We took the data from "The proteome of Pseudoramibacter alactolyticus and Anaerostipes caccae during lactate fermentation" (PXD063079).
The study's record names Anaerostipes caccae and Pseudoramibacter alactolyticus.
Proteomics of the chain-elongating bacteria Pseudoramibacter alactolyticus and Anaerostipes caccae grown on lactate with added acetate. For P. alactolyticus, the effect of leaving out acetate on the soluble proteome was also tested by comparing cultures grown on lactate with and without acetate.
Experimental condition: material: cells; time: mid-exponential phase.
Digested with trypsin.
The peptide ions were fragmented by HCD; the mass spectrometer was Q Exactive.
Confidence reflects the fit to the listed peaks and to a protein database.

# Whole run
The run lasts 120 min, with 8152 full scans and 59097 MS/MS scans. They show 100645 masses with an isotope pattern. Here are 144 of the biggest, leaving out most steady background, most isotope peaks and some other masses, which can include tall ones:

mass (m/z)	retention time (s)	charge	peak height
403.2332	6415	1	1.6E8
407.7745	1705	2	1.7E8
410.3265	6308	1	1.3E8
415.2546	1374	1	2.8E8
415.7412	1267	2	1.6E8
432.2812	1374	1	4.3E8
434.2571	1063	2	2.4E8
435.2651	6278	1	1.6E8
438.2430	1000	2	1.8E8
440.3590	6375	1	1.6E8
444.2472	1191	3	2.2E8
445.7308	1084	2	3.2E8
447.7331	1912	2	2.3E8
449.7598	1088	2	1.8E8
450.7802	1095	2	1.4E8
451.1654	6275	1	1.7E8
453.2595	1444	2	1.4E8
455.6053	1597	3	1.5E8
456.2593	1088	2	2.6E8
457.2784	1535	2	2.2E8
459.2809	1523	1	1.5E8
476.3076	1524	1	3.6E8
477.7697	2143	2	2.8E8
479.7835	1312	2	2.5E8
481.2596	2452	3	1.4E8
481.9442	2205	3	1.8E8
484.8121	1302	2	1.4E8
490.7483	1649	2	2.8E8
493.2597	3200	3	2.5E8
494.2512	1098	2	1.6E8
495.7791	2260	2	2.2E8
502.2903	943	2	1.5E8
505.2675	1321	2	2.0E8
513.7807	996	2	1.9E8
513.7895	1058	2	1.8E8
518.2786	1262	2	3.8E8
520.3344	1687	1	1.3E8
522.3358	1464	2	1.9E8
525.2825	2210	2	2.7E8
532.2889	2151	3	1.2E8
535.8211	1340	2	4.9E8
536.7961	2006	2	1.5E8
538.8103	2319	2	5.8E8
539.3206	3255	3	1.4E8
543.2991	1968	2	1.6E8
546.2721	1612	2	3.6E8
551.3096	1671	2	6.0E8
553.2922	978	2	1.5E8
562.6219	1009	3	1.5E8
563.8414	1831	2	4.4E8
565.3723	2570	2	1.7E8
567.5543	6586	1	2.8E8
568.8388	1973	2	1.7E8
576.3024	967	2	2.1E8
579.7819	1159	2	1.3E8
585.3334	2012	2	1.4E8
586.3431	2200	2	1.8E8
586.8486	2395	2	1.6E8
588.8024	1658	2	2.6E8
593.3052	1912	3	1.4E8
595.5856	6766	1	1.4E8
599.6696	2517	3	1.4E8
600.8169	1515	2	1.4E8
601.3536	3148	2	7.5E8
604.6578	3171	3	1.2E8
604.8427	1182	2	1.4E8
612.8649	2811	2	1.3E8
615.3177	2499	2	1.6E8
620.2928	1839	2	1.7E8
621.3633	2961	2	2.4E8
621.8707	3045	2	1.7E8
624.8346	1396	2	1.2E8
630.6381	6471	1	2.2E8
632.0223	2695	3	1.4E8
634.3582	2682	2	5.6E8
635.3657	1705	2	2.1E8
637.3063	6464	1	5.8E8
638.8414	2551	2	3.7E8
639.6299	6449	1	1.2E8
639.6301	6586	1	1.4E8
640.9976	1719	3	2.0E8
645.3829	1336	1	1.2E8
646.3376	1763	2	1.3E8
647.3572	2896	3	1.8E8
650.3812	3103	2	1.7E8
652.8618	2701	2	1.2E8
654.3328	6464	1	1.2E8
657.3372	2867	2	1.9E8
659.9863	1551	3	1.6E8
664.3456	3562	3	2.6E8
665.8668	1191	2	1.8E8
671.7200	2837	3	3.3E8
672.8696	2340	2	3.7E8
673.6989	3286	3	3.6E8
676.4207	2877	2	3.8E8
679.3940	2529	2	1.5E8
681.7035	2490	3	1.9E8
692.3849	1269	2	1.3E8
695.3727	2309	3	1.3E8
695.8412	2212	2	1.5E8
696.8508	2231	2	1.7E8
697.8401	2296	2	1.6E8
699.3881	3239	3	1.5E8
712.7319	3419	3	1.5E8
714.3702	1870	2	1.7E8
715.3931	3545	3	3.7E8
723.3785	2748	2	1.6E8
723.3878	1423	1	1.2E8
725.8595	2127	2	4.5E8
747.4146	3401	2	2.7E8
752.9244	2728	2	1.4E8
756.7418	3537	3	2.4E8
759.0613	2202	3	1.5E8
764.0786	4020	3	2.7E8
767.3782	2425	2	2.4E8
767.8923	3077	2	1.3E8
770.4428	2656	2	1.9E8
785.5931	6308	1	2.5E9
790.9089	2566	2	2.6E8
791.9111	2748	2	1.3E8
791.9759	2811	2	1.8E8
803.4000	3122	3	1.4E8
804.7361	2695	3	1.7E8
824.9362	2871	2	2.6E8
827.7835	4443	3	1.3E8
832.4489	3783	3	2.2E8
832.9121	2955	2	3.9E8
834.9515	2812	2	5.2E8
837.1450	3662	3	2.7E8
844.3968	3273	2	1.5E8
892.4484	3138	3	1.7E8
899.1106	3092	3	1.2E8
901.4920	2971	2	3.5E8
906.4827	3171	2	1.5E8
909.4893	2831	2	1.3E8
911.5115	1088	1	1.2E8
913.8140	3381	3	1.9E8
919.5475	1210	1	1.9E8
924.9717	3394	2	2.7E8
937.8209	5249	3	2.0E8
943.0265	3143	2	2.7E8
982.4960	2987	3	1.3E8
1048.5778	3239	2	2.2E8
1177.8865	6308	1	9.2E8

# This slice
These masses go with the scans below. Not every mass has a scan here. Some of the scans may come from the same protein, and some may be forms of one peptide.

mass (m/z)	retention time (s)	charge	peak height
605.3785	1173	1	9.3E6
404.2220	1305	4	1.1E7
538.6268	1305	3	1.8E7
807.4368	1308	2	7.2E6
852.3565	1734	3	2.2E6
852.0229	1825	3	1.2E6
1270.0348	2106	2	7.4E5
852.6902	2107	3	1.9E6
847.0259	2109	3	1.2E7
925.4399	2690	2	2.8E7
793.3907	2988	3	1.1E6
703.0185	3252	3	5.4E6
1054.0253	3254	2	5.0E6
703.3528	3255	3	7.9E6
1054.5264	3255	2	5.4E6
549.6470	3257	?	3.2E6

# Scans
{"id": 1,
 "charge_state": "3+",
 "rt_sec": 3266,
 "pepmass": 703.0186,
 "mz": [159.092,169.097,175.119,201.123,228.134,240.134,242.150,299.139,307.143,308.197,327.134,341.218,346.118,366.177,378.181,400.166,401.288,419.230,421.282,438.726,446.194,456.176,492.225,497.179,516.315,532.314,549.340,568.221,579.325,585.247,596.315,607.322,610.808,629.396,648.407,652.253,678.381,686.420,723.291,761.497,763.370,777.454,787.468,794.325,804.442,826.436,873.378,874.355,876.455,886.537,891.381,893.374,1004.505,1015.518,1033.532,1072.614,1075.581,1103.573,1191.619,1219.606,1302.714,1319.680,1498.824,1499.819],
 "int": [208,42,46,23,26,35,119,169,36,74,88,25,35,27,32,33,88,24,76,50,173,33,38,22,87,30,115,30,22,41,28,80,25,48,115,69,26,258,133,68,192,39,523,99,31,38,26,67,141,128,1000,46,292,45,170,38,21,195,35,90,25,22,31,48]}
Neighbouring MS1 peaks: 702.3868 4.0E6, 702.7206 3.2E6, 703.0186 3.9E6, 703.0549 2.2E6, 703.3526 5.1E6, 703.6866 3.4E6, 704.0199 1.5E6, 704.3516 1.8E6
Top hit: YYEPPLLQVIPAAC(+57.02)NAC(+57.02)K
Confidence in the match: near certain
Interpreted peaks:
891.381,y8
1004.505,b8
1103.573,b9
763.370,b6
446.194,y8^2
299.139,a2
876.455,b7
723.291,y6
242.150,int(LQ)
648.407,int(PPLLQV)
549.340,int(PPLLQ)
794.325,y7
327.134,b2
421.282,int(PPLL)
308.197,int(PPL)
652.253,y5
874.355,y8-NH3
169.097,int(PA)
585.247,int(PAAC(+57.02)NA)
826.436,y15^2
492.225,y4
307.143,y2
240.134,int(PAA)
346.118,int(AC(+57.02)N)
400.166,int(PAAC(+57.02))
456.176,b3
378.181,y3
228.134,int(QV)
341.218,int(LQV)
1075.581,a9

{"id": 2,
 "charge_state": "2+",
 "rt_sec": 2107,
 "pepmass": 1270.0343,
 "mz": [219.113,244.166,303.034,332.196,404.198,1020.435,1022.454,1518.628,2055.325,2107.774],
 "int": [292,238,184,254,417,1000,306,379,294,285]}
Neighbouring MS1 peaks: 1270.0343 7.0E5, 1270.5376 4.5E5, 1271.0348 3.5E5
Top hit: AFIVGGEC(+57.02)QGC(+57.02)MAHPC(+57.02)MEVC(+57.02)PK selected as M+1
Confidence in the match: very likely
Interpreted peaks:
1020.435,y8
404.198,y3
1518.628,b14
219.113,b2
2107.774,y18
332.196,b3
244.166,y2

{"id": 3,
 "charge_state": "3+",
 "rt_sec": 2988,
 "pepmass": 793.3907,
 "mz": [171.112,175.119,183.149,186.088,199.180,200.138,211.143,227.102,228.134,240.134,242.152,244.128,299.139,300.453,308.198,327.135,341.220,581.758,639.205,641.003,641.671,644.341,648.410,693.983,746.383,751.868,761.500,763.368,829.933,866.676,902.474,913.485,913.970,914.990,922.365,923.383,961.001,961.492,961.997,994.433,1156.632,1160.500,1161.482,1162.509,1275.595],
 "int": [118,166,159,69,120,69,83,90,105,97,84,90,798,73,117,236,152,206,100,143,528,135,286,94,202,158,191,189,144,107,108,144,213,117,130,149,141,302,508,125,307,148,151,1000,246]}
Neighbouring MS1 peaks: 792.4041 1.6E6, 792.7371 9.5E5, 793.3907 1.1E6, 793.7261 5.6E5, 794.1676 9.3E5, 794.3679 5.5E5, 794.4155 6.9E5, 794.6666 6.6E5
Compared with scan 1, this peptide measures about 271.12 Da heavier. Recurring here: that scan's b2 and b6. Shifted by that mass, divided by the ion's charge: that scan's y5 to 923.383 (y7 here), y8 to 1162.509 (y10 here), y8^2 to 581.758 (y10^2 here), y15^2 to 961.997 (y17^2 here).
Top hit: YYEPPLLQVIPAAC(+57.02)NAC(+57.02)KDR
Confidence in the match: very likely
Interpreted peaks:
1162.509,y10
299.139,a2
641.671,y17^3
961.997,y17^2
648.410,int(PPLLQV)
1275.595,y11
327.135,b2
581.758,y10^2
763.368,b6
175.119,y1
183.149,int(PL-CO)
751.868,y13^2
341.220,int(LQV)
923.383,y7
308.198,int(PPL)
228.134,int(QV)
240.134,int(PAA)
227.102,int(EP)
244.128,int(KD)
242.152,int(LQ)
211.143,int(PL)
200.138,int(QV-CO)
186.088,int(NA)

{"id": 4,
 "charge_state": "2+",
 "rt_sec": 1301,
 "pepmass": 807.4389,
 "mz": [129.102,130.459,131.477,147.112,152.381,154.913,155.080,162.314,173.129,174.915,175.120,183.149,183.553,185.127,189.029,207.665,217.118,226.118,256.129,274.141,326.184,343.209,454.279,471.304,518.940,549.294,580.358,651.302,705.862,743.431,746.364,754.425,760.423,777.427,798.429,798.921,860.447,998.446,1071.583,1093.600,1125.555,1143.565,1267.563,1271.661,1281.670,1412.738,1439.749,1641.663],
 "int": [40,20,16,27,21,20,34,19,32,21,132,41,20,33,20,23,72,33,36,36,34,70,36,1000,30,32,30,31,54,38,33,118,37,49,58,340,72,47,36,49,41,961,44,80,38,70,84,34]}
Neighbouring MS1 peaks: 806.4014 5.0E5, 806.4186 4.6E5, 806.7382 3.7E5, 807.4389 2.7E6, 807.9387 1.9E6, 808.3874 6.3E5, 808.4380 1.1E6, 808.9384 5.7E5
Top hit: LAMGMSLRPADKPAR
Confidence in the match: very likely
Interpreted peaks:
471.304,y4
1143.565,b11
798.921,p-NH3^2
175.120,y1
754.425,y7
1439.749,b14
1271.661,b12
860.447,b8
343.209,y3
798.429,p-H2O^2
1125.555,b11-H2O
1281.670,y12-NH3
454.279,y4-NH3
326.184,y3-NH3
185.127,b2

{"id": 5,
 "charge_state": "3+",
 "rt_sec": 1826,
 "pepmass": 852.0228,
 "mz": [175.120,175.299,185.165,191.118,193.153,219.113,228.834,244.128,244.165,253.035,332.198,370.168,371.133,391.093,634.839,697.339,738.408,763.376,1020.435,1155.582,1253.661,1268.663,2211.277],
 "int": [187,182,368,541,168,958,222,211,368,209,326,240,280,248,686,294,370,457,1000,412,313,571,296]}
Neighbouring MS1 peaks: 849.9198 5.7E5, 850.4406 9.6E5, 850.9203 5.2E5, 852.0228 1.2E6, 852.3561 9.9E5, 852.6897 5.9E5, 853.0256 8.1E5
Top hit: AFIVGGEC(+57.02)QGC(+57.02)M(+15.99)AHPC(+57.02)MEVC(+57.02)PK
Confidence in the match: toss-up
Interpreted peaks:
1020.435,y8
219.113,b2
191.118,a2
244.165,y2
332.198,b3

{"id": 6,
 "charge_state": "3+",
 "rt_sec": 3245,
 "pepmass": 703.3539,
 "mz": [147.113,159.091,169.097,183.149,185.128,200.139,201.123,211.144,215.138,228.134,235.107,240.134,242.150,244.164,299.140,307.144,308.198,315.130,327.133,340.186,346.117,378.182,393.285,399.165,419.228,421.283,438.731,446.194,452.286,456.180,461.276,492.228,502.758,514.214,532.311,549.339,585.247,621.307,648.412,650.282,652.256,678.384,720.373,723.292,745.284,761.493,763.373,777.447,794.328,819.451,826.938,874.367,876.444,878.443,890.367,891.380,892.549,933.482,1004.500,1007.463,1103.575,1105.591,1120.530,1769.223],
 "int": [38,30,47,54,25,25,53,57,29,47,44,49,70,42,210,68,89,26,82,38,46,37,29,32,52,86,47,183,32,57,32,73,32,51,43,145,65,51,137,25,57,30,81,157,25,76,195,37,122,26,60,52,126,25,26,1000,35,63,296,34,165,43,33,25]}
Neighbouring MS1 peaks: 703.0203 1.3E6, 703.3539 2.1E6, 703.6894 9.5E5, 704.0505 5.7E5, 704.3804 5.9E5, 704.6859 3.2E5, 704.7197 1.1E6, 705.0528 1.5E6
Top hit: YYEPPLLQVIPAAC(+57.02)NAC(+57.02)K selected as M+1
Confidence in the match: near certain
Interpreted peaks:
891.380,y8
1004.500,b8
299.140,a2
763.373,b6
446.194,y8^2
1103.575,b9
723.292,y6
549.339,int(PPLLQ)
648.412,int(PPLLQV)
876.444,b7
794.328,y7
308.198,int(PPL)
421.283,int(PPLL)
327.133,b2
492.228,y4
242.150,int(LQ)
307.144,y2
585.247,int(PAAC(+57.02)NA)
211.144,int(PL)
652.256,y5
456.180,b3
183.149,int(PL-CO)
240.134,int(PAA)
169.097,int(PA)
228.134,int(QV)
346.117,int(AC(+57.02)N)
147.113,y1
378.182,y3
452.286,int(PLLQ)
200.139,int(QV-CO)
650.282,b5

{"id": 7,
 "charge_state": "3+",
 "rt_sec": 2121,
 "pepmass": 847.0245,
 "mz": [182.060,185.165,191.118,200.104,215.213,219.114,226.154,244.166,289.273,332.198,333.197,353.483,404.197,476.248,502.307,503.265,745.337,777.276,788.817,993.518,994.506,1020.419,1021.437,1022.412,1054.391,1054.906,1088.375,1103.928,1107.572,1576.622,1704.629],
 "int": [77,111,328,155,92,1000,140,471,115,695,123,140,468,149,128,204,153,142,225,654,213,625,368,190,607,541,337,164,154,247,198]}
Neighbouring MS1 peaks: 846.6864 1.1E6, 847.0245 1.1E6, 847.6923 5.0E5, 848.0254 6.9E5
Top hit: AFIVGGEC(+57.02)QGC(+57.02)MAHPC(+57.02)MEVC(+57.02)PK selected as M+1
Confidence in the match: very likely
Interpreted peaks:
219.114,b2
332.198,b3
1020.419,y8
1054.391,y18^2
244.166,y2
404.197,y3
191.118,a2
1576.622,y13
788.817,y13^2
503.265,y4
1103.928,y19^2
745.337,y6-H2O
777.276,int(PC(+57.02)MEVC(+57.02))
226.154,y2-H2O

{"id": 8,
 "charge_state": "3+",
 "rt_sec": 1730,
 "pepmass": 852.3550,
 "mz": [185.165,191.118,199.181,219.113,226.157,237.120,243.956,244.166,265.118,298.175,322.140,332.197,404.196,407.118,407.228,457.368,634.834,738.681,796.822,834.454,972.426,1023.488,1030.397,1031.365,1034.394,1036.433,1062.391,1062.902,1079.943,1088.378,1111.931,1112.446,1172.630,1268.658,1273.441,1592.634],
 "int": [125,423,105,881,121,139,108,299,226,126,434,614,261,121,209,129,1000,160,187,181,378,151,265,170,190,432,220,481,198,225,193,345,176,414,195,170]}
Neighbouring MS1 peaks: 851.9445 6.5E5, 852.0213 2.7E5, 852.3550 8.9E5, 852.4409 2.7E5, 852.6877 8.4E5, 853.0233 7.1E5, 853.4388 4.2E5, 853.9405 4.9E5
Top hit: AFIVGGEC(+57.02)QGC(+57.02)MAHPC(+57.02)M(+15.99)EVC(+57.02)PK selected as M+1
Confidence in the match: likely
Runners-up: AFIVGGEC(+57.02)QGC(+57.02)MAHP(+15.99)C(+57.02)MEVC(+57.02)PK selected as M+1 (long shot)
Localization is not certain.
Interpreted peaks, taking the likeliest candidate:
219.113,b2
332.197,b3
1036.433,y8
191.118,a2
972.426,y8-CH4SO
244.166,y2
1030.397,y18-CH4SO^2
404.196,y3
1062.391,y18^2
1111.931,y19^2
796.822,y13^2
1592.634,y13
226.157,y2-H2O

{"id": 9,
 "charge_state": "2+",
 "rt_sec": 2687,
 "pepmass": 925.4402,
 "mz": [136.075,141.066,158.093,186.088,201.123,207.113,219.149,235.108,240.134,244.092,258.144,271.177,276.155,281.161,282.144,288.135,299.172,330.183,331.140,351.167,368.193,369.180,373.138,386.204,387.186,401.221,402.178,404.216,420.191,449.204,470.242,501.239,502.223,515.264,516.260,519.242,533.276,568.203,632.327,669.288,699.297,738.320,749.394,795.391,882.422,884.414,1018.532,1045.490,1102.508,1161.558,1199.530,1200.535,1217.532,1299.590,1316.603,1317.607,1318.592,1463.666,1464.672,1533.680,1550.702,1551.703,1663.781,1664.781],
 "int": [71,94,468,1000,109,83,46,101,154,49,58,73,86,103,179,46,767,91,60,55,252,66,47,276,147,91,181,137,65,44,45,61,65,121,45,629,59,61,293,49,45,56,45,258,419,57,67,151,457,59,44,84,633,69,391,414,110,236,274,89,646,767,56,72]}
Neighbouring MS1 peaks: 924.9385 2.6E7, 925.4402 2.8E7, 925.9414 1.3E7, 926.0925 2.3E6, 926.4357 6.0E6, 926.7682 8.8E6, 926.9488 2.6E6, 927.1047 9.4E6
Top hit: NAISFVDGYSYIDQEK selected as M+1
Confidence in the match: near certain
Interpreted peaks:
186.088,b2
1551.703,y13+i
299.172,b3
1550.702,y13
519.242,y4
158.093,a2
1102.508,y9
882.422,y7
1317.607,y11+i
1316.603,y11
632.327,y5
386.204,b4
1464.672,y12+i
795.391,y6
368.193,b4-H2O
1463.666,y12
282.144,b3-NH3
1045.490,y8
387.186,y3-NH3
404.216,y3
515.264,b5-H2O
201.123,int(IS)
281.161,b3-H2O
235.108,int(SF)
1533.680,y13-NH3
276.155,y2
1200.535,b11-NH3
207.113,int(SF-CO)
271.177,a3
1664.781,y14+i
136.075,immonium Y
1299.590,y11-NH3
369.180,b4-NH3
533.276,b5
258.144,y2-H2O
1663.781,y14
244.092,int(DQ)
373.138,int(DQE)
1199.530,b11-H2O
449.204,int(SFVD)

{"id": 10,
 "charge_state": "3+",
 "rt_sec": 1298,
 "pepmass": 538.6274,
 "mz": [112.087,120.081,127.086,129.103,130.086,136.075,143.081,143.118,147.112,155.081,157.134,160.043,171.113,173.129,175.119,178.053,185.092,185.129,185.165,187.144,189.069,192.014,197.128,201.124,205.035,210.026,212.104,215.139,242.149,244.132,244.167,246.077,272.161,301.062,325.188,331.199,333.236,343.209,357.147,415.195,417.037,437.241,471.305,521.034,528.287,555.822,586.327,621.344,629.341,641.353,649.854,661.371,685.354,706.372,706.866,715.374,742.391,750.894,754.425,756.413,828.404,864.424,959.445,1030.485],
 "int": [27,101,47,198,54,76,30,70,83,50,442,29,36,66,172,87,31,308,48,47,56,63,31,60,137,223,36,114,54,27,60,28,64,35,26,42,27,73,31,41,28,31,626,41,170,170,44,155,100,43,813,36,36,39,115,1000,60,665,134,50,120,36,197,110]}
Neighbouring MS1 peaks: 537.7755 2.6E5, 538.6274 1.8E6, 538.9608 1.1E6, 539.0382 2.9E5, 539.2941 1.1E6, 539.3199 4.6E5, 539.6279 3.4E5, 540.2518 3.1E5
Same neutral mass as scan 4, in a different charge state and at about the same time. Recurring here: that scan's b2, y1, y3, y4 and y7.
Top hit: LAMGMSLRPADKPAR
Confidence in the match: near certain
Interpreted peaks:
715.374,y13^2
649.854,y12^2
750.894,y14^2
471.305,y4
157.134,a2
185.129,b2
175.119,y1
555.822,y10^2
621.344,y11^2
754.425,y7
706.866,y13-NH3^2
343.209,y3
173.129,int(SL-CO)
201.124,int(SL)
189.069,int(MG)
586.327,y5
706.372,y13-H2O^2
112.087,immonium R-NH3
244.132,int(DK)

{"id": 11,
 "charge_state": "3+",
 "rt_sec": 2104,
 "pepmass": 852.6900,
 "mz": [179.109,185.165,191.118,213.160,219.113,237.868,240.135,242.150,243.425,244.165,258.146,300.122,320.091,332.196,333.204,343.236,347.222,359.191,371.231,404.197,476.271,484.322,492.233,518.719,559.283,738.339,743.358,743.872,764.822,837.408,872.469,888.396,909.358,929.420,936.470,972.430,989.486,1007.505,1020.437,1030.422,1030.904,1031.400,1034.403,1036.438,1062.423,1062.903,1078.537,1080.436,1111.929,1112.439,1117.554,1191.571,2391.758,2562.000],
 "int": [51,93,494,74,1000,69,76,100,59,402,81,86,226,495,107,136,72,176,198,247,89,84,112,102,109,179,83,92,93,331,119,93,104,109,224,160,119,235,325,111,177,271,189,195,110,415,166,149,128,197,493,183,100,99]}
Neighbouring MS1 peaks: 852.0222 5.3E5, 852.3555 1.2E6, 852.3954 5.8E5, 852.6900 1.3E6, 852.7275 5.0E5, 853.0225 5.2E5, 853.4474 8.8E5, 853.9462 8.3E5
Top hit: AFIVGGEC(+57.02)QGC(+57.02)MAHPC(+57.02)M(+15.99)EVC(+57.02)PK selected as M+2
Confidence in the match: toss-up
Runners-up: AFIVGGEC(+57.02)QGC(+57.02)M(+15.99)AHPC(+57.02)MEVC(+57.02)PK selected as M+2 (long shot); AFIVGGEC(+57.02)Q(+0.98)GC(+57.02)MAHPC(+57.02)M(+15.99)EVC(+57.02)PK selected as M+1 (long shot)
Interpreted peaks, taking the likeliest candidate:
219.113,b2
332.196,b3
191.118,a2
244.165,y2
404.197,y3
1112.439,y19^2+i
972.430,y8-CH4SO
1111.929,y19^2
518.719,y8^2

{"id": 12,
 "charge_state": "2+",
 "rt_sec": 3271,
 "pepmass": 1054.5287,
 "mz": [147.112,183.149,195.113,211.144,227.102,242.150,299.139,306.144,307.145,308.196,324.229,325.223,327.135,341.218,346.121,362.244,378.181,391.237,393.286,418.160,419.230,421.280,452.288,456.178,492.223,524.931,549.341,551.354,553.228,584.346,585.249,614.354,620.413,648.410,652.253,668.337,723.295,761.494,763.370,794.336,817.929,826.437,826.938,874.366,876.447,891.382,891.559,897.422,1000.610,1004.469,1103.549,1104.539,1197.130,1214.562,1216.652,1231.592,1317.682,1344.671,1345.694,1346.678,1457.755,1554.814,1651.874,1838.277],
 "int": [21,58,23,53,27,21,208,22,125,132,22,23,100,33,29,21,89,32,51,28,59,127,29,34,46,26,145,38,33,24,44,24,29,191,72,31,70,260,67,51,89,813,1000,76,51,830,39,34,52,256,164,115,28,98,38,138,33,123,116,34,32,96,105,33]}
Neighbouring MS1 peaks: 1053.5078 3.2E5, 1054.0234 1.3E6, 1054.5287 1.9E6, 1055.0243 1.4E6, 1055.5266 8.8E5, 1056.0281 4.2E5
Top hit: YYEPPLLQVIPAAC(+57.02)NAC(+57.02)K selected as M+1
Confidence in the match: near certain
Interpreted peaks:
826.938,y15^2+i
891.382,y8
826.437,y15^2
1004.469,y9
299.139,a2
648.410,int(PPLLQV)
1103.549,y10
549.341,int(PPLLQ)
1231.592,y11
308.196,int(PPL)
421.280,int(PPLL)
307.145,y2
1344.671,y12
1651.874,y15
327.135,b2
1214.562,y11-NH3
1554.814,y14
378.181,y3
817.929,y15-NH3^2
874.366,y8-NH3
652.253,y5
723.295,y6
763.370,b6
183.149,int(PL-CO)
211.144,int(PL)
876.447,b7
794.336,y7
492.223,y4
585.249,int(PAAC(+57.02)NA)
551.354,int(PLLQV)
1216.652,b10
456.178,b3
553.228,b4
341.218,int(LQV)
1457.755,y13
452.288,int(PLLQ)
346.121,int(AC(+57.02)N)
227.102,int(EP)
195.113,int(PP)
324.229,int(PLL)
147.112,y1
242.150,int(LQ)

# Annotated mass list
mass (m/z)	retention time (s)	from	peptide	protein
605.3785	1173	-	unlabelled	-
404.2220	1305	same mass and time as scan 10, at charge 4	LAMGMSLRPADKPAR	4Fe-4S binding domain protein (B0MJ46)
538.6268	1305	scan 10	LAMGMSLRPADKPAR	4Fe-4S binding domain protein (B0MJ46)
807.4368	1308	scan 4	LAMGMSLRPADKPAR	4Fe-4S binding domain protein (B0MJ46)
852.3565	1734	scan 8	AFIVGGEC(+57.02)QGC(+57.02)MAHPC(+57.02)M(+15.99)EVC(+57.02)PK selected as M+1 (site uncertain)	4Fe-4S binding domain protein (B0MJ46)
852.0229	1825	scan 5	AFIVGGEC(+57.02)QGC(+57.02)M(+15.99)AHPC(+57.02)MEVC(+57.02)PK (uncertain)	4Fe-4S binding domain protein (B0MJ46), if the peptide is right
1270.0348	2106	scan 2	AFIVGGEC(+57.02)QGC(+57.02)MAHPC(+57.02)MEVC(+57.02)PK selected as M+1	4Fe-4S binding domain protein (B0MJ46)
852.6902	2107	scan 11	AFIVGGEC(+57.02)QGC(+57.02)MAHPC(+57.02)M(+15.99)EVC(+57.02)PK selected as M+2 (only a guess)	4Fe-4S binding domain protein (B0MJ46), if the peptide is right
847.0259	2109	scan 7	AFIVGGEC(+57.02)QGC(+57.02)MAHPC(+57.02)MEVC(+57.02)PK selected as M+1	4Fe-4S binding domain protein (B0MJ46)
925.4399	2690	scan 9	NAISFVDGYSYIDQEK selected as M+1	4Fe-4S binding domain protein (B0MJ46)
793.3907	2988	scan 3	YYEPPLLQVIPAAC(+57.02)NAC(+57.02)KDR	4Fe-4S binding domain protein (B0MJ46)
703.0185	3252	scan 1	YYEPPLLQVIPAAC(+57.02)NAC(+57.02)K	4Fe-4S binding domain protein (B0MJ46)
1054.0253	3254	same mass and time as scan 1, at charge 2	YYEPPLLQVIPAAC(+57.02)NAC(+57.02)K	4Fe-4S binding domain protein (B0MJ46)
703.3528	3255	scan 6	YYEPPLLQVIPAAC(+57.02)NAC(+57.02)K selected as M+1	4Fe-4S binding domain protein (B0MJ46)
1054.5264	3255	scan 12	YYEPPLLQVIPAAC(+57.02)NAC(+57.02)K selected as M+1	4Fe-4S binding domain protein (B0MJ46)
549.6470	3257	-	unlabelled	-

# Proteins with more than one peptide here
- Scans 1, 2, 3, 4, 6, 7, 8, 9, 10 and 12: 5 peptides of 4Fe-4S binding domain protein (ANACAC_03651, B0MJ46, Anaerostipes caccae). These scans cover residues 64-78 and 92-149 of its 495 residues. Scans 5 and 11 may belong here too.